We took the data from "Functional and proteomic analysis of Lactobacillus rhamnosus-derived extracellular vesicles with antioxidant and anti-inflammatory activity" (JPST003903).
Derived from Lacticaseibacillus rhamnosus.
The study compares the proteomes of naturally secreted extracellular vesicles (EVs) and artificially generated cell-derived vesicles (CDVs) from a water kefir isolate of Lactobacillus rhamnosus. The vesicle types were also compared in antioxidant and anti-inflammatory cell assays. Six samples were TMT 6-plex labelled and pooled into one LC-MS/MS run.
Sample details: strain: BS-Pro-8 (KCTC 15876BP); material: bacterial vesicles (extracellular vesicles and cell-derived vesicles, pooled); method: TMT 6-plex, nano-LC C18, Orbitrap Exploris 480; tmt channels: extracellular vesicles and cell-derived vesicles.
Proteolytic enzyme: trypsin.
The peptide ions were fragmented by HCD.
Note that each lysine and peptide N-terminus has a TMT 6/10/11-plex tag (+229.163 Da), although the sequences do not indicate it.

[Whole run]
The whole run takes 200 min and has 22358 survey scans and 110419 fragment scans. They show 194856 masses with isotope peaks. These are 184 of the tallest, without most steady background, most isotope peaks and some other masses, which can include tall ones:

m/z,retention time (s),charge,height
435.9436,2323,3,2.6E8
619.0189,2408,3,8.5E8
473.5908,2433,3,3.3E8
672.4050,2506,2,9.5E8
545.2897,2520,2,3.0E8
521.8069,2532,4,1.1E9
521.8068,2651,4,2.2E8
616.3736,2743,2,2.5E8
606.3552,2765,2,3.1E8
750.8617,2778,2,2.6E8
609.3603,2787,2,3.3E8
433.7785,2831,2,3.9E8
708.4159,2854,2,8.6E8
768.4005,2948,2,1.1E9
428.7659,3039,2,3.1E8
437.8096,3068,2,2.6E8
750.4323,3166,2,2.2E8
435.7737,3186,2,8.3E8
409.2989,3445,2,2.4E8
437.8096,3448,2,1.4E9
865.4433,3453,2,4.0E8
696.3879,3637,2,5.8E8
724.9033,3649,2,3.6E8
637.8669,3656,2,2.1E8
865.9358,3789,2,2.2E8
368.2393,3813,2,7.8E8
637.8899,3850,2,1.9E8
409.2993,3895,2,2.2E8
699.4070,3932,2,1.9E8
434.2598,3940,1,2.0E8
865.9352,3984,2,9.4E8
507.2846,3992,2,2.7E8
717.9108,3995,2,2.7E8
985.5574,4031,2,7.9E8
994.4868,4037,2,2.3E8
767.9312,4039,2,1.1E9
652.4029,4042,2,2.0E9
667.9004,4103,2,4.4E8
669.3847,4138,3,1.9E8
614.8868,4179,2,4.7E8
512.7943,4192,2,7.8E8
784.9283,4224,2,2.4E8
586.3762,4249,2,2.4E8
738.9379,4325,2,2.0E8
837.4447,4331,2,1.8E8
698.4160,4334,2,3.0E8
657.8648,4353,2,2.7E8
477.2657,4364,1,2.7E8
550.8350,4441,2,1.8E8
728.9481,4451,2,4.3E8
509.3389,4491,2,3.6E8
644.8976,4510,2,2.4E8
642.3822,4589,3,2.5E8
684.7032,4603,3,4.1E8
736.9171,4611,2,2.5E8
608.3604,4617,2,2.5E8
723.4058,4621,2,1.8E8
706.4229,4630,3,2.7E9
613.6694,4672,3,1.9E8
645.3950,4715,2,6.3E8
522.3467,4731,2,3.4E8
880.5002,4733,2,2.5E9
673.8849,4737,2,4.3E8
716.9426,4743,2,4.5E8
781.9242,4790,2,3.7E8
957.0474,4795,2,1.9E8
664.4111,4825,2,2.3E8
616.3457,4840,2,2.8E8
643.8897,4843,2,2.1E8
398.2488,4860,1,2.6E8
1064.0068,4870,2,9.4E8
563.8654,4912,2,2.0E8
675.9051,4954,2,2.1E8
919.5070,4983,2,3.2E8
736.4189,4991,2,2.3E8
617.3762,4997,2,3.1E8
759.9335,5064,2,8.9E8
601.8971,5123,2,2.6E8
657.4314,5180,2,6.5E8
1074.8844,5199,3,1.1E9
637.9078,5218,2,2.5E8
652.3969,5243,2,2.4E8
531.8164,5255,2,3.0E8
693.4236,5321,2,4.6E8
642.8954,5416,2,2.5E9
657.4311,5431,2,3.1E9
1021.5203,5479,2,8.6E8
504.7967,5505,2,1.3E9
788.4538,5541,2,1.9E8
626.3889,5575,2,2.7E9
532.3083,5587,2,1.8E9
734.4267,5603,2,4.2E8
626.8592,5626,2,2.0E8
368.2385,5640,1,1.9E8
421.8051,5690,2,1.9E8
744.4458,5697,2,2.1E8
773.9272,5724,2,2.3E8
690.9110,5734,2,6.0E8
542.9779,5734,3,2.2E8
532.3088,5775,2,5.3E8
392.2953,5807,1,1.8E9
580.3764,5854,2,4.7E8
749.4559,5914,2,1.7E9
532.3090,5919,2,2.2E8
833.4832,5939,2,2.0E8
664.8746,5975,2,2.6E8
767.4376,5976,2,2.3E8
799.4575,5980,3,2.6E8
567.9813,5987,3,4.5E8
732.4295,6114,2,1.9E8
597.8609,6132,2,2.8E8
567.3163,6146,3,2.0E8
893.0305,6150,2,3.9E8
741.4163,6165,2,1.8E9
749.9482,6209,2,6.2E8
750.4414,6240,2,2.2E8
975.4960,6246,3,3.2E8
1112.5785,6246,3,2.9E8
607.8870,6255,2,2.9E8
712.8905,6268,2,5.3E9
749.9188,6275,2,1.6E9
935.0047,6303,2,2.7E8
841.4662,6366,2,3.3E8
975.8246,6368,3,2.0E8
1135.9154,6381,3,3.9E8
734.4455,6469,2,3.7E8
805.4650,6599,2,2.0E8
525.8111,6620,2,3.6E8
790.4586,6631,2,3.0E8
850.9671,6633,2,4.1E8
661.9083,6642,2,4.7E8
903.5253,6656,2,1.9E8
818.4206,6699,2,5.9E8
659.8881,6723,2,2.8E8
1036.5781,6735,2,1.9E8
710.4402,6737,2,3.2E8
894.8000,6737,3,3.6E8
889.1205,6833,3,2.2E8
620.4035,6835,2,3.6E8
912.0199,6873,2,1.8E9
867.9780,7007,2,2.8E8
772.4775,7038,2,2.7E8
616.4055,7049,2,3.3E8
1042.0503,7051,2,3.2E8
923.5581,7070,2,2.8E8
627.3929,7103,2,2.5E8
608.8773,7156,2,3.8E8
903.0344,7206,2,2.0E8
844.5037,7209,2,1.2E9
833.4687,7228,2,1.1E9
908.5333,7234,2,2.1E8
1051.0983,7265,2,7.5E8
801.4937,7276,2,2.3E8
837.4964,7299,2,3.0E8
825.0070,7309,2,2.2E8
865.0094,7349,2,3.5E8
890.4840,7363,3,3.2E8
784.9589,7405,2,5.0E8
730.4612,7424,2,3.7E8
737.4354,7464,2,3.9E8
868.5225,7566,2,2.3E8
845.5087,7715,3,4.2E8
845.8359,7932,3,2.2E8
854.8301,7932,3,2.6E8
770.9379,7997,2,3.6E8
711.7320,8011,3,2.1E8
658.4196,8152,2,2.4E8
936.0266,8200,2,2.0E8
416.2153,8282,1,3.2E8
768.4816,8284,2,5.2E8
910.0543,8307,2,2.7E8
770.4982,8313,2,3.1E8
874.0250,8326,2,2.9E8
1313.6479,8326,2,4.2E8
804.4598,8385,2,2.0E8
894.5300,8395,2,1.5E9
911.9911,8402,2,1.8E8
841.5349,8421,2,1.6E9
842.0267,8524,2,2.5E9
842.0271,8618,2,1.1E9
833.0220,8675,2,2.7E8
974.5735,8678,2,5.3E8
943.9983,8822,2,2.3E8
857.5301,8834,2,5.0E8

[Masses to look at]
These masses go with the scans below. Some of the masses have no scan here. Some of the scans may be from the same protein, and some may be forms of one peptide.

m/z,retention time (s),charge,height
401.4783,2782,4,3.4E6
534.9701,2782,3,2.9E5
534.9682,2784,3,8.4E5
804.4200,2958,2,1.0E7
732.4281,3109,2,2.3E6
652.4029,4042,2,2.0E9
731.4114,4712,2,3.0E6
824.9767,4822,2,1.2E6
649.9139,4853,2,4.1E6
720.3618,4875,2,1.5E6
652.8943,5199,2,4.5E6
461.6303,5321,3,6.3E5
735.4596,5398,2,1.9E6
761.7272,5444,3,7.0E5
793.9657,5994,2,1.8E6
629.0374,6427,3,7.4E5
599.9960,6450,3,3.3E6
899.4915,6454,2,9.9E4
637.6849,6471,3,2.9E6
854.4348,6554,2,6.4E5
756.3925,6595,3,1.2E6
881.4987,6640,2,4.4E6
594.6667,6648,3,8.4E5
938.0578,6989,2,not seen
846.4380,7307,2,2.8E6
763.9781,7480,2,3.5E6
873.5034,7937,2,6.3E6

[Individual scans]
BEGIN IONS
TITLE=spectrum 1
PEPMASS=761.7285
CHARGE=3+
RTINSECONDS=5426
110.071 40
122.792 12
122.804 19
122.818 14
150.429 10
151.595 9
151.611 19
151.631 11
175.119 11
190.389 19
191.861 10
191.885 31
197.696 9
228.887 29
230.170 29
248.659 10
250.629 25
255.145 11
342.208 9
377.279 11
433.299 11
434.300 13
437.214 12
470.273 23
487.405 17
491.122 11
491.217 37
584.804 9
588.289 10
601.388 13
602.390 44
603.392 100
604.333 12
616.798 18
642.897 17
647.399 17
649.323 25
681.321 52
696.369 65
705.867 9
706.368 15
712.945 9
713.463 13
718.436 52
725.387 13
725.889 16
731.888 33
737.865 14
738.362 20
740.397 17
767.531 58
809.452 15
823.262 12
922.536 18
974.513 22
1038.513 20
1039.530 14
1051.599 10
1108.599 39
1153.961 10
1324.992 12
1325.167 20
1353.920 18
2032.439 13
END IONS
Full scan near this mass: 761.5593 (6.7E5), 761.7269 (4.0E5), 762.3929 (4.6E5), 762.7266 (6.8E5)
Fragment ions: y1 +R (175.119), y4 +PTP (470.273), y6 +PE (696.369), y7 +I (809.452), y8 +L (922.536), y10 +GE (1108.599), b7 (1038.513), b8 2+ +H (588.289), b9 2+ +G (616.798), b10 2+ +E (681.321), b11 2+ +L (737.865), y2-NH3 (255.145), b7-CH4SO (974.513), precursor-CH4SO 3+ (740.397), HGEL internal (437.214), imm(H) (110.071), cleaved tag (230.170), b11 2+ M+1 (738.362)
Putative IDs:
1. QM[Oxidation]AAYLDHGELIPEPTPR (prob. 0.90)
From: tRNA-dihydrouridine synthase (dusB, A0A0D6U4Q0)

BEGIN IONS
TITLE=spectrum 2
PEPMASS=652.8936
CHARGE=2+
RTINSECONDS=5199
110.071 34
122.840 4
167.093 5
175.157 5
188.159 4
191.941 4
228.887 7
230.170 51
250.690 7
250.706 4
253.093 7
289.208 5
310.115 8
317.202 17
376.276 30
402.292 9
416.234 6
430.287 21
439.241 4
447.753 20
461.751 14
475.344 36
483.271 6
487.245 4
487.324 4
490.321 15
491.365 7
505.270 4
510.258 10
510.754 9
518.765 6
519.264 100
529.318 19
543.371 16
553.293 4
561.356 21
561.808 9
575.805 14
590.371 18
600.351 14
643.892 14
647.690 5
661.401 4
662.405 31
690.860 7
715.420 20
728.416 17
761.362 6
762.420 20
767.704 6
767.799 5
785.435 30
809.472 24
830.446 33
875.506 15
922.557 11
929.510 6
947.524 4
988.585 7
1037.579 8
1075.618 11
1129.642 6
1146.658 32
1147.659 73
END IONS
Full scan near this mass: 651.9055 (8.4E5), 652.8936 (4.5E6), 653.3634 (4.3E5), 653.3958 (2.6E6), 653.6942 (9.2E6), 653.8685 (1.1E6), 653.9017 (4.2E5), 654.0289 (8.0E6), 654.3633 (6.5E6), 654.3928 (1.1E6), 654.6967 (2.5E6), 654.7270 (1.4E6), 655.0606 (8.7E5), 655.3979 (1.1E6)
Fragment ions: y1 +K (376.276), y2 +V (475.344), y3 +D (590.371), y5 +GD (762.420), y6 +L (875.506), y7 +I (988.585), b1 +S (317.202), b2 +I (430.287), b3 +L (543.371), b5 +GD (715.420), b6 +D (830.446), b7 +V (929.510), a1 (289.208), a2 (402.292), precursor-H2O 2+ (643.892), cleaved tag (230.170)
Putative IDs:
1. SILGDDVK (prob. 0.99)
From: ABC transporter (BWR10_13970, A0A171J5B4)

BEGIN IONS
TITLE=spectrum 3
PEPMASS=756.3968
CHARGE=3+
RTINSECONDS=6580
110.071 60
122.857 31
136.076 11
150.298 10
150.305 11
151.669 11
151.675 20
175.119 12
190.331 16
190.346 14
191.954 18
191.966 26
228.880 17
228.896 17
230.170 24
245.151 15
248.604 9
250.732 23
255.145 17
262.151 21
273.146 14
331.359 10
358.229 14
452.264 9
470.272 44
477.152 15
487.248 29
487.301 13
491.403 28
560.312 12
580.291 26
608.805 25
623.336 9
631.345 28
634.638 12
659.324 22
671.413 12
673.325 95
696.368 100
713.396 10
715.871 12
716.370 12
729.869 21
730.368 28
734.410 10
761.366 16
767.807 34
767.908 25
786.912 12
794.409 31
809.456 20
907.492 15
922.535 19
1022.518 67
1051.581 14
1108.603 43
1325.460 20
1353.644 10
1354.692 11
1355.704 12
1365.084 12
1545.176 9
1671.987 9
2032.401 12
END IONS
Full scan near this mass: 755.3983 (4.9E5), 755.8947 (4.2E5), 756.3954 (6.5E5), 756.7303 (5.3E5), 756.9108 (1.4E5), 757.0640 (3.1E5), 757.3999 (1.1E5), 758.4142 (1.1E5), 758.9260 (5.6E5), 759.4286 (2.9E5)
Against scan 1, this peptide measures about 16.00 Da lighter. The peaks in common include scan 1's y1, y4, y6, y7, y8 and y10. Moved by the same mass, divided by the ion's charge: that scan's b7 to 1022.518, b8 2+ to 580.291, b9 2+ to 608.805, b10 2+ to 673.325, b11 2+ to 729.869.
Fragment ions: y1 +R (175.119), y4 +PTP (470.272), y6 +PE (696.368), y7 +I (809.456), y8 +L (922.535), y9 +E (1051.581), y10 +G (1108.603), y11 2+ +H (623.336), b1 +Q (358.229), b3 +MA (560.312), b4 +A (631.345), b5 +Y (794.409), b6 +L (907.492), b7 +D (1022.518), b8 2+ +H (580.291), b9 2+ +G (608.805), b10 2+ +E (673.325), b11 2+ +L (729.869), y2-NH3 (255.145), y4-H2O (452.264), imm(H) (110.071), imm(Y) (136.076), cleaved tag (230.170), b11 2+ M+1 (730.368)
Putative IDs:
1. QMAAYLDHGELIPEPTPR (prob. 0.99)
From: tRNA-dihydrouridine synthase (dusB, A0A0D6U4Q0)

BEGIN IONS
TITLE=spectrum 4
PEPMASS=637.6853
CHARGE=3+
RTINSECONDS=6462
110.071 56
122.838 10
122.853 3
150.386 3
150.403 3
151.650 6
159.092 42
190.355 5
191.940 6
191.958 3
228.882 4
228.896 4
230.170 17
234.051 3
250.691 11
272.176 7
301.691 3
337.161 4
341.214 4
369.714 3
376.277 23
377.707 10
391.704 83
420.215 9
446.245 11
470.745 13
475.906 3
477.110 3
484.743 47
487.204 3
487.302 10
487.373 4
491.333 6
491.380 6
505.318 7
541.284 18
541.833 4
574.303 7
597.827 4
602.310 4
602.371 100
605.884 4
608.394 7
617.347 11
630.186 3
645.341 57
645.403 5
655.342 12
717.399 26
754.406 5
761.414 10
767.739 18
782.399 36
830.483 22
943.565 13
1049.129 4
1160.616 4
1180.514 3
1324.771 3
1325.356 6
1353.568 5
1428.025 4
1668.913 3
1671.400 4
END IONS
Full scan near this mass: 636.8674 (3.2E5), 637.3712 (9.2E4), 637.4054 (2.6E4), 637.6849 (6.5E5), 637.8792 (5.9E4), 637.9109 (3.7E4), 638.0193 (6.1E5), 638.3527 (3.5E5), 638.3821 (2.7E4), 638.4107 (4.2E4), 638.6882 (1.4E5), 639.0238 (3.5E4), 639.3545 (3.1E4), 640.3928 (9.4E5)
Fragment ions: y1 +K (376.277), y2 +E (505.318), y3 +P (602.371), y3 2+ (301.691), y4 +D (717.399), y5 +L (830.483), y6 +L (943.565), b2 +TD (446.245), b4 +AG (574.303), b5 +A (645.341), b6 +H (782.399), b6 2+ (391.704), b7 2+ +W (484.743), b8 2+ +L (541.284), b9 2+ +L (597.827), b10 2+ +D (655.342), y2-H2O (487.302), a5 (617.347), a6 (754.406), AGAH internal (337.161), imm(H) (110.071), imm(W) (159.092), cleaved tag (230.170)
Putative IDs:
1. TDAGAHWLLDPEK (prob. 0.99)
From: tRNA-dihydrouridine synthase (dusB, A0A0D6U4Q0)

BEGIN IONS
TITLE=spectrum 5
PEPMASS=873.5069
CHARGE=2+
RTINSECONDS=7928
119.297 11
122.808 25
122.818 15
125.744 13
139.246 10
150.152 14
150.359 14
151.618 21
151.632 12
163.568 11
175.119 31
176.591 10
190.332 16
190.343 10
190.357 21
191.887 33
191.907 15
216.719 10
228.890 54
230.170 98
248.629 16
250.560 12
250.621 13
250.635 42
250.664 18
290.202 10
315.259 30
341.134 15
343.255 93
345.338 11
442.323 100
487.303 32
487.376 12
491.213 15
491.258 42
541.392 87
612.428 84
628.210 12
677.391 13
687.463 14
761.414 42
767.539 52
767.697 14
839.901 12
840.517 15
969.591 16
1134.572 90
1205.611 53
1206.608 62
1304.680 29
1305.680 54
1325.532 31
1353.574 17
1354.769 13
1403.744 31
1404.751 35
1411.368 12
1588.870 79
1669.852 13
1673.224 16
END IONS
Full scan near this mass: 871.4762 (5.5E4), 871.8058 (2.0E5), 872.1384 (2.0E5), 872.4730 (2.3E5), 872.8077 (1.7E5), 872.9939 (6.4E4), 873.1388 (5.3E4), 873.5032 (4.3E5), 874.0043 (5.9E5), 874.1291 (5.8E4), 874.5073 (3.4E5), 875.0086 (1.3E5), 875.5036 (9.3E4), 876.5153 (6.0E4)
Fragment ions: y1 +R (175.119), y11 (1134.572), y12 +A (1205.611), y13 +V (1304.680), y14 +V (1403.744), b1 +L (343.255), b2 +V (442.323), b3 +V (541.392), b4 +A (612.428), b6 +PM (840.517), a1 (315.259), cleaved tag (230.170), y12 M+1 (1206.608), y14 M+1 (1404.751)
Putative IDs:
1. LVVAPMAGVTNAAFR (prob. 0.90)
From: tRNA-dihydrouridine synthase (dusB, A0A0D6U4Q0)

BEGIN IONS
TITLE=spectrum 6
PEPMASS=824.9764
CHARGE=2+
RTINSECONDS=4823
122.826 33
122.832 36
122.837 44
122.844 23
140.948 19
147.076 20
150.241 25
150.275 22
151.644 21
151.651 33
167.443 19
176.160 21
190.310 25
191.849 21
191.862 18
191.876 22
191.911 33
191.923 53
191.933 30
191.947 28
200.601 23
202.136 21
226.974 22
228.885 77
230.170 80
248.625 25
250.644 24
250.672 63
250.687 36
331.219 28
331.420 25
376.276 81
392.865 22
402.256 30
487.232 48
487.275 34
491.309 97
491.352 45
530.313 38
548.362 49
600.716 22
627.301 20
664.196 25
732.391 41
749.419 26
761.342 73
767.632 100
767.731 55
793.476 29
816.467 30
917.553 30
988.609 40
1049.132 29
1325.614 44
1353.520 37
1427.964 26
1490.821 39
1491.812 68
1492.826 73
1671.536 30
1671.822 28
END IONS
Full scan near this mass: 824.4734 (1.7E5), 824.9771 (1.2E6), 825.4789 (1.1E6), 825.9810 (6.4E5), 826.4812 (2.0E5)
Fragment ions: y1 +K (376.276), y3 +TA (548.362), y6 +QQL (917.553), y7 +A (988.609), b1 +T (331.219), b2 +A (402.256), b3 +Q (530.313), b5 +MA (732.391), precursor-NH3 2+ (816.467), cleaved tag (230.170)
Putative IDs:
1. TAQMAQQLTAK (prob. 0.99)
From: Energy-coupling factor transporter ATP-binding protein EcfA2 (BWR10_11805, A0A179XKZ2)

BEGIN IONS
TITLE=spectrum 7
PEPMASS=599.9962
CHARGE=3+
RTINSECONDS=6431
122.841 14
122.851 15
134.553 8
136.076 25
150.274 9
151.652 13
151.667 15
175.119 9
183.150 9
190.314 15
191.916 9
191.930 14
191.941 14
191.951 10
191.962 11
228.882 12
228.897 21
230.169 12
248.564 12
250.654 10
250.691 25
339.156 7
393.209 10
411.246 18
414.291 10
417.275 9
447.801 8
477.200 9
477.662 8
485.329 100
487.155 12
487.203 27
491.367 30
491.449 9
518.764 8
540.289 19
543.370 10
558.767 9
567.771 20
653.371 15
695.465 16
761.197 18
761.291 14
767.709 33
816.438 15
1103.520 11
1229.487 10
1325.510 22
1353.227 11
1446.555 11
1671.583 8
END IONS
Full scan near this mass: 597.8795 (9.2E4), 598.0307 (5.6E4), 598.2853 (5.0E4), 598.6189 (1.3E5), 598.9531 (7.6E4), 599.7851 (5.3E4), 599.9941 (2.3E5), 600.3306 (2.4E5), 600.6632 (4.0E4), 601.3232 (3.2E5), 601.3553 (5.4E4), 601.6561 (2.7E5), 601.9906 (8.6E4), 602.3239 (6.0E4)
Fragment ions: y1 +R (175.119), y3 +HV (411.246), y4 +E (540.289), y5 +L (653.371), y6 +Y (816.438), y9 +GDD (1103.520), b2 +AL (414.291), b3 +A (485.329), b5 +PL (695.465), imm(Y) (136.076), cleaved tag (230.169)
Putative IDs:
1. ALAPLGDDYLEHVR (prob. 0.99)
From: Oligopeptidase F (BWR10_01415, A0A5P5Z9Y9)

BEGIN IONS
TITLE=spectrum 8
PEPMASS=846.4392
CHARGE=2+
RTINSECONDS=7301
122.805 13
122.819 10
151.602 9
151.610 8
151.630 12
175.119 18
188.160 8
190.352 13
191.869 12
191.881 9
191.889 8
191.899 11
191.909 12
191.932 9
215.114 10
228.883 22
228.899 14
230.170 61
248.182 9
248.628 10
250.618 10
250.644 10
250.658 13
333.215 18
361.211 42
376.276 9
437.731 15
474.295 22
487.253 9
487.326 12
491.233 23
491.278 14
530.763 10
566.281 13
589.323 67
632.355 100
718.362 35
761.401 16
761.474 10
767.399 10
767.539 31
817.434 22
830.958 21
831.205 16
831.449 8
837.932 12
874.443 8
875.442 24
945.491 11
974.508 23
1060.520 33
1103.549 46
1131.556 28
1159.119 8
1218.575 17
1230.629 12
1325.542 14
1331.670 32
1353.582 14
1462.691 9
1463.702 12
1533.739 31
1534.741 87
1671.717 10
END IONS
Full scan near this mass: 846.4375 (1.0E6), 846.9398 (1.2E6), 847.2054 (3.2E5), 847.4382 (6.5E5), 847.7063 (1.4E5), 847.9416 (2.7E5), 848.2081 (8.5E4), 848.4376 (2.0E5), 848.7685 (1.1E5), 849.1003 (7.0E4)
Fragment ions: y1 +R (175.119), y6 (632.355), y9 +GAD (875.442), y10 +V (974.508), y11 +E (1103.549), y12 +D (1218.575), y13 +L (1331.670), b1 +M (361.211), b2 +L (474.295), b3 +D (589.323), b4 +E (718.362), b5 +V (817.434), b7 +GA (945.491), b8 +D (1060.520), b9 +A (1131.556), b10 +V (1230.629), y2-NH3 (215.114), a1 (333.215), cleaved tag (230.170)
Putative IDs:
1. MLDEVGADAVMVGR (prob. 0.99)
From: tRNA-dihydrouridine synthase (dusB, A0A0D6U4Q0)

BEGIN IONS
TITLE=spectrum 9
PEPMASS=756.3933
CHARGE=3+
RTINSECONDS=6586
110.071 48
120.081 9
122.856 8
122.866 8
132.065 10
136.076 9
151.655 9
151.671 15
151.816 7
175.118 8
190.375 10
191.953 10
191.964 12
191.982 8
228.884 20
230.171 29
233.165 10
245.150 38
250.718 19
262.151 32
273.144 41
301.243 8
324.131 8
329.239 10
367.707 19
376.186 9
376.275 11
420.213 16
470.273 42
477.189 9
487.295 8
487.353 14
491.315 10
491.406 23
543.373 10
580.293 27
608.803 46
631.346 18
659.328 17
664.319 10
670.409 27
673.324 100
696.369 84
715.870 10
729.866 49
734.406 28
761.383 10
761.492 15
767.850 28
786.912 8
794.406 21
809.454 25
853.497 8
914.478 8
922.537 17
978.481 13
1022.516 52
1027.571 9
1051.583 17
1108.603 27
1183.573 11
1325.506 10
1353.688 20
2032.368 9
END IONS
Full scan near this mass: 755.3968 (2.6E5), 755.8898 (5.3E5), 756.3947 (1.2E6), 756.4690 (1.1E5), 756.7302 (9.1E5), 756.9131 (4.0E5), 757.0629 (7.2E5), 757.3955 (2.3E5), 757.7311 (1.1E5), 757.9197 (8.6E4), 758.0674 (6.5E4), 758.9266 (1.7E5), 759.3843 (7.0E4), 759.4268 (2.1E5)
Same precursor as scan 3 and at about the same time. Shared peaks include scan 3's b11 2+, y1, y4, y6, y7, y8, y9 and y10.
Fragment ions: y1 +R (175.118), y4 +PTP (470.273), y6 +PE (696.369), y7 +I (809.454), y8 +L (922.537), y9 +E (1051.583), y10 +G (1108.603), b4 (631.346), b5 +Y (794.406), b7 +LD (1022.516), b8 2+ +H (580.293), b9 2+ +G (608.803), b10 2+ +E (673.324), b11 2+ +L (729.866), b10-H2O 2+ (664.319), HGE internal (324.131), imm(H) (110.071), imm(Y) (136.076), cleaved tag (230.171)
Putative IDs:
1. QMAAYLDHGELIPEPTPR (prob. 0.99)
From: tRNA-dihydrouridine synthase (dusB, A0A0D6U4Q0)

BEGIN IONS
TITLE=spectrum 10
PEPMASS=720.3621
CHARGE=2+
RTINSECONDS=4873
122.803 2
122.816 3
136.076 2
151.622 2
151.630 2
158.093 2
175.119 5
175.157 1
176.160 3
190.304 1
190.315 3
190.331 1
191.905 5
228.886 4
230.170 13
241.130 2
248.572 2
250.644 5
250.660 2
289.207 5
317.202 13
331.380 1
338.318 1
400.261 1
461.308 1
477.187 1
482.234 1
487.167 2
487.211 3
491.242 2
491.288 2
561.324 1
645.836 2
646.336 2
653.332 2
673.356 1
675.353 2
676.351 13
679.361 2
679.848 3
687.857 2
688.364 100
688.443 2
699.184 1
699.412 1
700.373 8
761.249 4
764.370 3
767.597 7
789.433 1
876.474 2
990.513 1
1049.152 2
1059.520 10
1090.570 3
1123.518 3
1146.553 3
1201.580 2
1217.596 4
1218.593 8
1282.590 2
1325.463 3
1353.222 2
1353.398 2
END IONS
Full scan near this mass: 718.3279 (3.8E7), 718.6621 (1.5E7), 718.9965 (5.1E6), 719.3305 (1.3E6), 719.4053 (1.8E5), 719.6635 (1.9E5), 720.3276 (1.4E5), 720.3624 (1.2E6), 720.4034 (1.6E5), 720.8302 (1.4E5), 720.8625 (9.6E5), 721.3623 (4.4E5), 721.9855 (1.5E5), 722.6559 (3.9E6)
Fragment ions: y1 +R (175.119), y7 (764.370), y10 +PFD (1123.518), b1 +S (317.202), b3 +PF (561.324), b4 +D (676.351), b5 +L (789.433), b6 +S (876.474), b8 +GG (990.513), y1-NH3 (158.093), y7-CH4SO (700.373), y10-CH4SO (1059.520), a1 (289.207), precursor-CH4SO 2+ (688.364), cleaved tag (230.170)
Putative IDs:
1. SPFDLSGGQM[Oxidation]R (prob. 0.99)
From: Energy-coupling factor transporter ATP-binding protein EcfA2 (BWR10_11805, A0A179XKZ2)

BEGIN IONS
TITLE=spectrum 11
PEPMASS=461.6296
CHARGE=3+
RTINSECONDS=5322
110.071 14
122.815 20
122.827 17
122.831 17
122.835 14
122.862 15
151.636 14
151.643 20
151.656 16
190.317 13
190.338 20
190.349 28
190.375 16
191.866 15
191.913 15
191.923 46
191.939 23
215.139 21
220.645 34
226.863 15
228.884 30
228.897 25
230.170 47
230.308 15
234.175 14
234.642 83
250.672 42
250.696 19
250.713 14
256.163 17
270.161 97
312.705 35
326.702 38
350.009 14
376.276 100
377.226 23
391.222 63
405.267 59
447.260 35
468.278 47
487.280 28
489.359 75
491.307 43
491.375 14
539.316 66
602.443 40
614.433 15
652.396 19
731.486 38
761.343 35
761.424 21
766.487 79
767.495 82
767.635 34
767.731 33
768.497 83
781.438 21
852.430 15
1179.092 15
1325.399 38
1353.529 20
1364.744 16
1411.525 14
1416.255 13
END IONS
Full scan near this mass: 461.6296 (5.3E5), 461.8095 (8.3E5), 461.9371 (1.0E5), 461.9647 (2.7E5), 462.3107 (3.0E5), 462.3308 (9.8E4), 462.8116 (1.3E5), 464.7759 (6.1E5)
Fragment ions: y1 +K (376.276), y2 +L (489.359), y3 +L (602.443), y4 +E (731.486), b2 +TH (468.278), b2 2+ (234.642), b3 +A (539.316), b3 2+ (270.161), b4 +L (652.396), b4 2+ (326.702), b5 +E (781.438), b5 2+ (391.222), imm(H) (110.071), cleaved tag (230.170)
Putative IDs:
1. THALELLK (prob. 0.99)
From: ABC transporter (BWR10_13970, A0A171J5B4)

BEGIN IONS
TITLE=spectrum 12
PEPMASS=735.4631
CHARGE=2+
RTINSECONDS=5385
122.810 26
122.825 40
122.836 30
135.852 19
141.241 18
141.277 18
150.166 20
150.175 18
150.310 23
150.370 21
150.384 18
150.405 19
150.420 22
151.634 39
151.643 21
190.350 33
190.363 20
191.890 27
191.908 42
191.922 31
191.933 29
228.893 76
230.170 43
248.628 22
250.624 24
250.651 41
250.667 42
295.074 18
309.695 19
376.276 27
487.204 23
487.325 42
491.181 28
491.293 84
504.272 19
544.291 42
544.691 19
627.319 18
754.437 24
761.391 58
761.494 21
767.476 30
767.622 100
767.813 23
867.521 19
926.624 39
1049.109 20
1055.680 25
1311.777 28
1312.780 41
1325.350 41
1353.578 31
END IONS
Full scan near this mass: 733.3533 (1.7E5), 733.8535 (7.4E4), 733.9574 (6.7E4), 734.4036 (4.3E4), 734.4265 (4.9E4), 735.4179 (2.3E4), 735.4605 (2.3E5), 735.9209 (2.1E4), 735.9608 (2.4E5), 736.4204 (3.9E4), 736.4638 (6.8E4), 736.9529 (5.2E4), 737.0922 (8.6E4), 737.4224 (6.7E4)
Fragment ions: y1 +K (376.276), y6 (926.624), y7 +E (1055.680), b3 +ANE (544.291), b5 +PL (754.437), b6 +I (867.521), cleaved tag (230.170)
Putative IDs:
1. ANEPLIQVK (prob. 0.55)
From: ABC transporter (BWR10_13970, A0A171J5B4), if the peptide is right

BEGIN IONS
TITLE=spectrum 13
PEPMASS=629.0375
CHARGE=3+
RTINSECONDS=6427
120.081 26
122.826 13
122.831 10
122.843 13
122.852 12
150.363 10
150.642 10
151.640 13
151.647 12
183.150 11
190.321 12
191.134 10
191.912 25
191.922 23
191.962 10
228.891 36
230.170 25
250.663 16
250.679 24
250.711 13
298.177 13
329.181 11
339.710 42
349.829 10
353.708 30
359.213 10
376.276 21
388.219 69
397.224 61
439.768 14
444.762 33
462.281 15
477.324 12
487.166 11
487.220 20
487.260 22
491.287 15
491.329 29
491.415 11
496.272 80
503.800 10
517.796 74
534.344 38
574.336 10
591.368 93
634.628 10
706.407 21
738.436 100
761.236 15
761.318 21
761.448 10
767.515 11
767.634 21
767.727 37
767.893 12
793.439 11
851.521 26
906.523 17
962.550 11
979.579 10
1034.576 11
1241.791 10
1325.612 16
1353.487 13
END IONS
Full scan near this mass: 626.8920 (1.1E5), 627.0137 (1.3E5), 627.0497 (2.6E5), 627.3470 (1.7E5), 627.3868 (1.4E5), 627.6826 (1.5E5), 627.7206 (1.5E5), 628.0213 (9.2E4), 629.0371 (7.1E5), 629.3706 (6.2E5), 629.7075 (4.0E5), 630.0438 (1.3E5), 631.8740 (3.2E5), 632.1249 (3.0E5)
Fragment ions: y1 +K (376.276), y2 +T (477.324), y3 +G (534.344), y4 +G (591.368), y5 +F (738.436), y6 +I (851.521), y7 +Q (979.579), b1 +E (359.213), b2 +H (496.272), b4 +PI (706.407), b4 2+ (353.708), b5 +S (793.439), b5 2+ (397.224), b6 +I (906.523), b7 +Q (1034.576), b7 2+ (517.796), b8 2+ +I (574.336), y7-NH3 (962.550), b5-H2O 2+ (388.219), b6-H2O 2+ (444.762), PIS internal (298.177), SIQ internal (329.181), imm(F) (120.081), cleaved tag (230.170)
Putative IDs:
1. EHPISIQIFGGTK (prob. 0.99)
From: tRNA-dihydrouridine synthase (dusB, A0A0D6U4Q0)

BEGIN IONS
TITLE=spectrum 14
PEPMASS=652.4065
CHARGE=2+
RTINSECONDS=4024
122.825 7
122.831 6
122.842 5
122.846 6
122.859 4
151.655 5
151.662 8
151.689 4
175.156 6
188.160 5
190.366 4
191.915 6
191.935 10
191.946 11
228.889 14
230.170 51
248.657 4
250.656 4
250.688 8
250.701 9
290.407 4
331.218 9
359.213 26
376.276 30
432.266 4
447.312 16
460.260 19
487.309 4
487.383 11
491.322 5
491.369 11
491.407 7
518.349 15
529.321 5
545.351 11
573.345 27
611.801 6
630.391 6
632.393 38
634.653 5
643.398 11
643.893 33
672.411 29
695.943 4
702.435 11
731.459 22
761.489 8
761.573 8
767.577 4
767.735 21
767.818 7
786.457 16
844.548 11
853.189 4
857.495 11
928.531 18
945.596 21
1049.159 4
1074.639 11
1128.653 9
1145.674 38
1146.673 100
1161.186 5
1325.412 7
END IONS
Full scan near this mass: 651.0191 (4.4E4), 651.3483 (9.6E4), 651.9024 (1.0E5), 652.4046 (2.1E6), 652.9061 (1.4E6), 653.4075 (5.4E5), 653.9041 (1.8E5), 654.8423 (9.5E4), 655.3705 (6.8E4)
Fragment ions: y1 +K (376.276), y2 +A (447.312), y3 +A (518.349), y4 +N (632.393), y5 +V (731.459), y6 +L (844.548), y7 +T (945.596), b1 +E (359.213), b2 +T (460.260), b3 +L (573.345), b4 +V (672.411), b5 +N (786.457), b6 +A (857.495), b7 +A (928.531), a1 (331.218), a2 (432.266), a3 (545.351), precursor-H2O 2+ (643.398), precursor-NH3 2+ (643.893), cleaved tag (230.170)
Putative IDs:
1. ETLVNAAK (prob. 0.99)
From: tRNA-dihydrouridine synthase (dusB, A0A0D6U4Q0)

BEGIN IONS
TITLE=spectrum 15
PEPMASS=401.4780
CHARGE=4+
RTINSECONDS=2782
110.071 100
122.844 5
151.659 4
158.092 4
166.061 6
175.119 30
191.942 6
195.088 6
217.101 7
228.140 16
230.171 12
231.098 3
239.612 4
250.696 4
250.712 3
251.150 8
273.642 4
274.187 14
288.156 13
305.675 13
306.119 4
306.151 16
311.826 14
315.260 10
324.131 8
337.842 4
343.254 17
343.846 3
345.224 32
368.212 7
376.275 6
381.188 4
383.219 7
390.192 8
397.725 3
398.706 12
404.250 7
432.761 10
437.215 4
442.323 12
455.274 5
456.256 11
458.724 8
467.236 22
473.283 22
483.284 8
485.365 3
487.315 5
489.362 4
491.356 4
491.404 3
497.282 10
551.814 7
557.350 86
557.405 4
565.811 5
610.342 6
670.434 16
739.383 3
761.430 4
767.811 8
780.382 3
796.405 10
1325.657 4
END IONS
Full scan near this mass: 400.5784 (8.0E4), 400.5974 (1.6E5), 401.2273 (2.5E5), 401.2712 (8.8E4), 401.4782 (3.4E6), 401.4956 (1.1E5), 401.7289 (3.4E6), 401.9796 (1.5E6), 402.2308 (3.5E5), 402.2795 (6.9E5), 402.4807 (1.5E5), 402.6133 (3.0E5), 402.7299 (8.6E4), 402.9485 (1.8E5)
Fragment ions: y1 +R (175.119), y2 +V (274.187), y3 +A (345.224), y4 +Q (473.283), y5 +H (610.342), y5 2+ (305.675), y6 +E (739.383), y7 +G (796.405), y7 2+ (398.706), y8 2+ +H (467.236), y8 3+ (311.826), b1 +L (343.254), b2 +V (442.323), b3 +D (557.350), b4 +L (670.434), b5 2+ +H (404.250), b6 2+ +G (432.761), b7 2+ +E (497.282), b8 2+ +H (565.811), y1-NH3 (158.092), y4-H2O (455.274), y4-NH3 (456.256), y7-NH3 2+ (390.192), y8-NH3 2+ (458.724), a1 (315.260), HG internal (195.088), LH internal (251.150), HGE-H2O internal (306.119), HGE internal (324.131), LHGE internal (437.215), imm(H) (110.071), cleaved tag (230.171)
Putative IDs:
1. LVDLHGEHQAVR (prob. 0.99)
From: tRNA-dihydrouridine synthase (dusB, A0A0D6U4Q0)

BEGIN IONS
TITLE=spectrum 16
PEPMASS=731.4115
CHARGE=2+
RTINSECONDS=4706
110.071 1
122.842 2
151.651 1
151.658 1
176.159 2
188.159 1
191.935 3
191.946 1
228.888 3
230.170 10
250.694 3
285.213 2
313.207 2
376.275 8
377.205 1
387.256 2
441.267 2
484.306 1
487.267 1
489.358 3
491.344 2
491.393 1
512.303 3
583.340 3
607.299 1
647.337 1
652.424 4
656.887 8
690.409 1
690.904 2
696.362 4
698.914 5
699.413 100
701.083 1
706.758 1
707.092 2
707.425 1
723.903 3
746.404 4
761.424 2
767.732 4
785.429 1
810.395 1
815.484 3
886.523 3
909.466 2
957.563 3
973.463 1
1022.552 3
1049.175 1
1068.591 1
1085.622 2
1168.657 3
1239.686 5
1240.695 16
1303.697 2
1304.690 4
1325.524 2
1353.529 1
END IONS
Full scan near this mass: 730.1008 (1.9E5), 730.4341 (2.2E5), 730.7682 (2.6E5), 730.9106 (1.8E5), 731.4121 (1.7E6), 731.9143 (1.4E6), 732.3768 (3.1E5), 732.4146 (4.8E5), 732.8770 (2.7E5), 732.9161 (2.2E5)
Fragment ions: y1 +K (376.275), y2 +L (489.358), y3 +Y (652.424), y4 +Y (815.484), y5 +A (886.523), y6 +A (957.563), y7 +Q (1085.622), b1 +M[Oxidation] (377.205), b4 +QAA (647.337), b5 +Y (810.395), b6 +Y (973.463), y7-NH3 (1068.591), b2-CH4SO (441.267), b3-CH4SO (512.303), b4-CH4SO (583.340), b5-CH4SO (746.404), b6-CH4SO (909.466), b7-CH4SO (1022.552), precursor-CH4SO 2+ (699.413), cleaved tag (230.170)
Putative IDs:
1. M[Oxidation]QAAYYLK (prob. 0.90)
From: tRNA-dihydrouridine synthase (dusB, A0A0D6U4Q0)

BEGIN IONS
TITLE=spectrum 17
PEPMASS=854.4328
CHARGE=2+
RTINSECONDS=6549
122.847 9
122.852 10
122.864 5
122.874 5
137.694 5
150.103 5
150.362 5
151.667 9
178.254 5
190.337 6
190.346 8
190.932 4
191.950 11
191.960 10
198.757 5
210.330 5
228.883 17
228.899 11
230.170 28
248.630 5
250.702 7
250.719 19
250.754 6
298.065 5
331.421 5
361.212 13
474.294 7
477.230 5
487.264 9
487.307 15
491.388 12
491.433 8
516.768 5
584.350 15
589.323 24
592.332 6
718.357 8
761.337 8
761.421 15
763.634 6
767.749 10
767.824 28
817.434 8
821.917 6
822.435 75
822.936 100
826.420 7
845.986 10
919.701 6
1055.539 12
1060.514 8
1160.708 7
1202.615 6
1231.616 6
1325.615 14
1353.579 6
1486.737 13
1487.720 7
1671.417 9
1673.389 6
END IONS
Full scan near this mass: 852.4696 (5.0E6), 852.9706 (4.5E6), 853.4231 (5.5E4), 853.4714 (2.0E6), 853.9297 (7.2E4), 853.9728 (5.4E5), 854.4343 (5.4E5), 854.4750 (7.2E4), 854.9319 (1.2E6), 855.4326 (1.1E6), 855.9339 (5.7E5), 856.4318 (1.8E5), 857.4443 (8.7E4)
Against scan 8, this peptide measures about 15.99 Da heavier. The peaks in common include scan 8's b1, b2, b3, b4, b5 and b8.
Fragment ions: b1 +M (361.212), b2 +L (474.294), b3 +D (589.323), b4 +E (718.357), b5 +V (817.434), b8 +GAD (1060.514), y6-CH4SO (584.350), precursor-CH4SO 2+ (822.435), cleaved tag (230.170), precursor-CH4SO 2+ M+1 (822.936)
Putative IDs:
1. MLDEVGADAVM[Oxidation]VGR (prob. 0.90)
From: tRNA-dihydrouridine synthase (dusB, A0A0D6U4Q0)

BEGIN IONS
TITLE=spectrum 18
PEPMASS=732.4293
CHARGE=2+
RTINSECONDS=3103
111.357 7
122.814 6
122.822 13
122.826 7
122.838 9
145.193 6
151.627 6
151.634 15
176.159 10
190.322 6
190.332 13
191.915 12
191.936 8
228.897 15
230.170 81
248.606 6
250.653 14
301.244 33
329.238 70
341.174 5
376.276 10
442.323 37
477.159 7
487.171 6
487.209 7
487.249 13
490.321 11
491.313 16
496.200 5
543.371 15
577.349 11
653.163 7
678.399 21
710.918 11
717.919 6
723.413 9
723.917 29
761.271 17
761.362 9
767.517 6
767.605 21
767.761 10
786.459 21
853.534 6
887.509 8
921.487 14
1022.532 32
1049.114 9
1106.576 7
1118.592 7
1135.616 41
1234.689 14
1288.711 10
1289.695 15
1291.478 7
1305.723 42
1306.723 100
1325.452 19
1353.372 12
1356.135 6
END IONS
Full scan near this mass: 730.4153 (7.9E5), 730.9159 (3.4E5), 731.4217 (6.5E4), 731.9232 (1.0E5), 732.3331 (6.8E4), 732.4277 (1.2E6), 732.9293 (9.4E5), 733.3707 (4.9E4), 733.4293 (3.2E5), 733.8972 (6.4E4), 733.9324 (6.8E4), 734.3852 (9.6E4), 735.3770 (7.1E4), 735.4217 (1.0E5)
Fragment ions: y1 +K (376.276), y2 +N (490.321), y3 +S (577.349), y4 +T (678.399), y6 +NE (921.487), y7 +T (1022.532), y8 +I (1135.616), b1 +V (329.238), b2 +I (442.323), b3 +T (543.371), b5 +NE (786.459), b6 +T (887.509), y8-NH3 (1118.592), a1 (301.244), precursor-NH3 2+ (723.917), cleaved tag (230.170)
Putative IDs:
1. VITNETSNK (prob. 0.99)
From: Energy-coupling factor transporter ATP-binding protein EcfA2 (BWR10_11805, A0A179XKZ2)

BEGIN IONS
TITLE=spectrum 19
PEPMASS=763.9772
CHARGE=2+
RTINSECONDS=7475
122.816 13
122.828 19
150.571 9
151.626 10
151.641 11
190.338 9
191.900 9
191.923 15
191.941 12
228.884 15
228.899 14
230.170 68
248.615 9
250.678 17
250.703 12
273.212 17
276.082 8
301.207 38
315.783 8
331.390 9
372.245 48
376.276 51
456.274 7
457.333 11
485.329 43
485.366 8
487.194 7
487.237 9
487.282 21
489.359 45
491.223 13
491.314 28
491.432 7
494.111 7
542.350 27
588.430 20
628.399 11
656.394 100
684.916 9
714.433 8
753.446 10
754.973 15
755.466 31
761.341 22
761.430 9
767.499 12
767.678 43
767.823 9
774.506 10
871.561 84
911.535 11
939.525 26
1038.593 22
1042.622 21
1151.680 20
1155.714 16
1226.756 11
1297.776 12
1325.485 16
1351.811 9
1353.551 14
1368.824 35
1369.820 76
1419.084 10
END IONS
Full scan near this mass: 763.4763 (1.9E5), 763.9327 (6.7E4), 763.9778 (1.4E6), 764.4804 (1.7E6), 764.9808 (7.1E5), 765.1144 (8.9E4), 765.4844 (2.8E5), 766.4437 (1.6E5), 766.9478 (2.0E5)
Fragment ions: y1 +K (376.276), y2 +L (489.359), y3 +V (588.430), y4 +W (774.506), y5 +P (871.561), y7 +GN (1042.622), y8 +L (1155.714), y9 +A (1226.756), b1 +A (301.207), b2 +A (372.245), b3 +L (485.329), b4 +G (542.350), b5 +N (656.394), b6 +P (753.446), b7 +W (939.525), b8 +V (1038.593), b9 +L (1151.680), a1 (273.212), a3 (457.333), a5 (628.399), a7 (911.535), precursor-H2O 2+ (754.973), precursor-NH3 2+ (755.466), cleaved tag (230.170)
Putative IDs:
1. AALGNPWVLK (prob. 0.99)
From: tRNA-dihydrouridine synthase (dusB, A0A0D6U4Q0)

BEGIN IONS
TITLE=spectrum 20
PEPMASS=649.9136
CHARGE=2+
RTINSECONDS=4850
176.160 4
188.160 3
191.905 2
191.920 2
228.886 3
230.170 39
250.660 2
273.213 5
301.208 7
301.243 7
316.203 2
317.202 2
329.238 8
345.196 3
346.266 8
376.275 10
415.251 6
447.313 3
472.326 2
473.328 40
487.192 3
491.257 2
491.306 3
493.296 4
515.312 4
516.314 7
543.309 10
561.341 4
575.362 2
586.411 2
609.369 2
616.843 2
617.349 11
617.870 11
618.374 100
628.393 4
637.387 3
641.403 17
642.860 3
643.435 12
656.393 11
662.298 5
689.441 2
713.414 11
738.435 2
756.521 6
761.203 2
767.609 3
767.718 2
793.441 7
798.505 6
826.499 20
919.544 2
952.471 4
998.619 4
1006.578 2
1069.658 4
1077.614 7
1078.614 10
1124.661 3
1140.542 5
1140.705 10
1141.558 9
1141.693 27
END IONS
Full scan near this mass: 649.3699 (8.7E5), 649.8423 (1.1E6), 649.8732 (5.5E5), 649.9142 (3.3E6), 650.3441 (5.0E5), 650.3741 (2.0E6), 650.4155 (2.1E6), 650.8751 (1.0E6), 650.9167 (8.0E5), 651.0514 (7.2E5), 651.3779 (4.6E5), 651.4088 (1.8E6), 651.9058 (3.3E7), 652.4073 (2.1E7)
Fragment ions: y1 +K (376.275), y2 +P (473.328), y3 +L (586.411), y4 +G (643.435), y5 +L (756.521), y7 +NQ (998.619), b1 +A (301.208), b2 +N (415.251), b3 +Q (543.309), b4 +L (656.393), b5 +G (713.414), b6 +L (826.499), a1 (273.213), a3 (515.312), a6 (798.505), precursor-NH3 2+ (641.403), cleaved tag (230.170)
Putative IDs:
1. ANQLGLPK (prob. 0.99)
From: Energy-coupling factor transporter ATP-binding protein EcfA2 (BWR10_11805, A0A179XKZ2)

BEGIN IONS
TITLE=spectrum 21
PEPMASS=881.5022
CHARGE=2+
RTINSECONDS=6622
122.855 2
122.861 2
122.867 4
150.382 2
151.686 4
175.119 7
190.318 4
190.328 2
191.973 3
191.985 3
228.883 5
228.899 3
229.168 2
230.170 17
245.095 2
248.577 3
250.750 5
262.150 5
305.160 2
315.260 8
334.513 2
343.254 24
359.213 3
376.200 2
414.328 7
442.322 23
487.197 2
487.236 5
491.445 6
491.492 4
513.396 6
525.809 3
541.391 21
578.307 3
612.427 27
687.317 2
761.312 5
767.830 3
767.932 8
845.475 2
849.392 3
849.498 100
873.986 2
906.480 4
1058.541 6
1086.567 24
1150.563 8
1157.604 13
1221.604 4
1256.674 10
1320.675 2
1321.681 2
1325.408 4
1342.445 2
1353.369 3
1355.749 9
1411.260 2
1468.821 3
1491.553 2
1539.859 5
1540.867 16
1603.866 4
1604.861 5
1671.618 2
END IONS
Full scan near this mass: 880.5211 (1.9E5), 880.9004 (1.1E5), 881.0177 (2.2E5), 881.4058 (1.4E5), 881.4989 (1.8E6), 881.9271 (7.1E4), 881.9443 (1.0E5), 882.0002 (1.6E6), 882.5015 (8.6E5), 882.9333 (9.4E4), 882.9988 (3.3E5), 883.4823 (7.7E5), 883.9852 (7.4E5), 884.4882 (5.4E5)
Compared with scan 5, the neutral mass is about 15.99 Da heavier. Shared peaks include that scan's b1, b2, b3, b4 and y1. Moved by the same mass: that scan's y11 to 1150.563, y12 to 1221.604, y13 to 1320.675.
Fragment ions: y1 +R (175.119), y5 (578.307), y9 (906.480), y11 +PM[Oxidation] (1150.563), y12 +A (1221.604), y13 +V (1320.675), b1 +L (343.254), b2 +V (442.322), b3 +V (541.391), b4 +A (612.427), y2-NH3 (305.160), y3-NH3 (376.200), y11-CH4SO (1086.567), y12-CH4SO (1157.604), y13-CH4SO (1256.674), y14-CH4SO (1355.749), a1 (315.260), a2 (414.328), a3 (513.396), precursor-CH4SO 2+ (849.498), cleaved tag (230.170), y13 M+1 (1321.681)
Putative IDs:
1. LVVAPM[Oxidation]AGVTNAAFR (prob. 0.99)
From: tRNA-dihydrouridine synthase (dusB, A0A0D6U4Q0)

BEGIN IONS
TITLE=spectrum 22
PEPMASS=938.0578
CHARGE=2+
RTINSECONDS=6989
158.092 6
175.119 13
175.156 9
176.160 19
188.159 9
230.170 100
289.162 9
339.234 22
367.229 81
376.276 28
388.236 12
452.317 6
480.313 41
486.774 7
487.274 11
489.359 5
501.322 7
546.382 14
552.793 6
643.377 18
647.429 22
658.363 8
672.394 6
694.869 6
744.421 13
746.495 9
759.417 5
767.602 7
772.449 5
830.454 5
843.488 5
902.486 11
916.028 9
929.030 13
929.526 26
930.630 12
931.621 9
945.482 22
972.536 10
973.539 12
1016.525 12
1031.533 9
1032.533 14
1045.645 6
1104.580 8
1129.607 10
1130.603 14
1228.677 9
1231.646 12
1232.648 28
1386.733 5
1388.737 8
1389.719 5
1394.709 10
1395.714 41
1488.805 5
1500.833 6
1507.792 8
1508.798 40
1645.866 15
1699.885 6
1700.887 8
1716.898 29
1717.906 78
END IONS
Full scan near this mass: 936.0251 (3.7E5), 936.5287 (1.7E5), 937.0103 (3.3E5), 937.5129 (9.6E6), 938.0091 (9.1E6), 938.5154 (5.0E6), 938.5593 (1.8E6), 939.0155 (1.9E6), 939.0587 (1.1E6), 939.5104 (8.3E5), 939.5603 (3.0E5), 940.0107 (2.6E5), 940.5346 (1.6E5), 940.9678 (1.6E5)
Fragment ions: y1 +K (376.276), y2 +I (489.359), y3 +G (546.382), y4 +T (647.429), y5 +V (746.495), y7 +AL (930.630), y8 +D (1045.645), y13 2+ (744.421), b2 +GT (388.236), b3 +L (501.322), b5 +GN (672.394), b6 +S (759.417), b7 +A (830.454), b8 +D (945.482), b9 +A (1016.525), b10 +L (1129.607), b11 +V (1228.677), b13 +TG (1386.733), precursor-H2O 2+ (929.030), precursor-NH3 2+ (929.526), cleaved tag (230.170)
Putative IDs:
1. GTLGNSADALVTGIK (prob. 0.99)
From: Oligopeptidase F (BWR10_01415, A0A5P5Z9Y9)
Probable second peptide in the scan: HLYTVEMLGNVVGGR (2+), giving y1 (175.119), y3 (289.162), b2 (480.313), b3 (643.377), y7 (658.363), b5 (843.488), y9 (902.486), b6 (972.536), y10 (1031.533), y11 (1130.603), y12 (1231.646), y13 (1394.709), y14 (1507.792)

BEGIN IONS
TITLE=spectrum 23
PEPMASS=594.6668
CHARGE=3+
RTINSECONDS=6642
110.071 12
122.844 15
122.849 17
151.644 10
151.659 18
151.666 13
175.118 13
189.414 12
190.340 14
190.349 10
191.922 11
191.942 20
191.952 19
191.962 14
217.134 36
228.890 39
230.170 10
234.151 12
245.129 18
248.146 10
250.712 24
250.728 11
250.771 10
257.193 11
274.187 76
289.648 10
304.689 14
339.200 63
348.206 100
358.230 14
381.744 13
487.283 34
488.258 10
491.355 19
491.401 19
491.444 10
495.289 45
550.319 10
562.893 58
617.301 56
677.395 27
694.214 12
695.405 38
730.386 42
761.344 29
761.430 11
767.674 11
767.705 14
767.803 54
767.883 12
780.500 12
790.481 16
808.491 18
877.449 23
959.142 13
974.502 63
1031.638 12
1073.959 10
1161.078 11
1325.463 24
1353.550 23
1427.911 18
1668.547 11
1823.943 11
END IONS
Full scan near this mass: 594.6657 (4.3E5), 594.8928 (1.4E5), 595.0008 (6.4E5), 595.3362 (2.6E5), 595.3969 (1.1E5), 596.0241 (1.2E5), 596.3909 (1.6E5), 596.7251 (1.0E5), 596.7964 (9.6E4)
Fragment ions: y1 +R (175.118), y2 +V (274.187), y6 (617.301), y7 +I (730.386), y8 +F (877.449), y9 +P (974.502), b1 +Q (358.230), b2 +H (495.289), b2 2+ (248.146), b3 2+ +L (304.689), b4 +S (695.405), b4 2+ (348.206), b5 +I (808.491), b4-H2O (677.395), b4-H2O 2+ (339.200), b5-H2O (790.481), PF-CO internal (217.134), PF internal (245.129), imm(H) (110.071), cleaved tag (230.170)
Putative IDs:
1. QHLSIPFIGNGDVR (prob. 0.99)
From: tRNA-dihydrouridine synthase (dusB, A0A0D6U4Q0)

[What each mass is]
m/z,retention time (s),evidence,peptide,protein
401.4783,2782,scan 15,LVDLHGEHQAVR,dusB
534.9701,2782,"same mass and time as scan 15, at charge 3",LVDLHGEHQAVR,dusB
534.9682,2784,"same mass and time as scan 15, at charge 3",LVDLHGEHQAVR,dusB
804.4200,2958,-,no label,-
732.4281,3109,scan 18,VITNETSNK,Energy-coupling factor transporter ATP-binding protein EcfA2 (A0A179XKZ2)
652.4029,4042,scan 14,ETLVNAAK,dusB
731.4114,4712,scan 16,M[Oxidation]QAAYYLK,dusB
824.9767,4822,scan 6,TAQMAQQLTAK,Energy-coupling factor transporter ATP-binding protein EcfA2 (A0A179XKZ2)
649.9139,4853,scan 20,ANQLGLPK,Energy-coupling factor transporter ATP-binding protein EcfA2 (A0A179XKZ2)
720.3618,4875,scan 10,SPFDLSGGQM[Oxidation]R,Energy-coupling factor transporter ATP-binding protein EcfA2 (A0A179XKZ2)
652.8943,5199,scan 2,SILGDDVK,ABC transporter (A0A171J5B4)
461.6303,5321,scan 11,THALELLK,ABC transporter (A0A171J5B4)
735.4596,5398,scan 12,ANEPLIQVK (uncertain),"ABC transporter (A0A171J5B4), if the peptide is right"
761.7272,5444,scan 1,QM[Oxidation]AAYLDHGELIPEPTPR,dusB
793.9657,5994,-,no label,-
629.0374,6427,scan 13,EHPISIQIFGGTK,dusB
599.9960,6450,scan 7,ALAPLGDDYLEHVR,Oligopeptidase F (A0A5P5Z9Y9)
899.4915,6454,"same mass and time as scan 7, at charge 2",ALAPLGDDYLEHVR,Oligopeptidase F (A0A5P5Z9Y9)
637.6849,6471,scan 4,TDAGAHWLLDPEK,dusB
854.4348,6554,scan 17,MLDEVGADAVM[Oxidation]VGR,dusB
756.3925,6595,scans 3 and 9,QMAAYLDHGELIPEPTPR,dusB
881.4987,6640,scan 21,LVVAPM[Oxidation]AGVTNAAFR,dusB
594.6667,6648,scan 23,QHLSIPFIGNGDVR,dusB
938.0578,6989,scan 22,GTLGNSADALVTGIK,Oligopeptidase F (A0A5P5Z9Y9)
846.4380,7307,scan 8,MLDEVGADAVMVGR,dusB
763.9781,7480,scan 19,AALGNPWVLK,dusB
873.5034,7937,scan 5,LVVAPMAGVTNAAFR,dusB

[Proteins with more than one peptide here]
- Scans 1, 3, 4, 5, 8, 9, 13, 14, 15, 16, 17, 19, 21 and 23: 10 peptides of tRNA-dihydrouridine synthase (dusB, A0A0D6U4Q0). These scans cover residues 13-27, 65-85, 110-122, 193-206, 214-255, 268-279 and 283-290 of its 333 residues.
- Scans 2 and 11: 2 peptides of ABC transporter (BWR10_13970, A0A171J5B4). These scans cover residues 69-76 and 120-127 of its 248 residues. Scan 12 may belong here too.
- Scans 6, 10, 18 and 20: 4 peptides of Energy-coupling factor transporter ATP-binding protein EcfA2 (BWR10_11805, A0A179XKZ2). These scans cover residues 70-78, 142-152 and 242-260 of its 288 residues.
- Scans 7 and 22: 2 peptides of Oligopeptidase F (BWR10_01415, A0A5P5Z9Y9). These scans cover residues 47-61 and 327-340 of its 599 residues.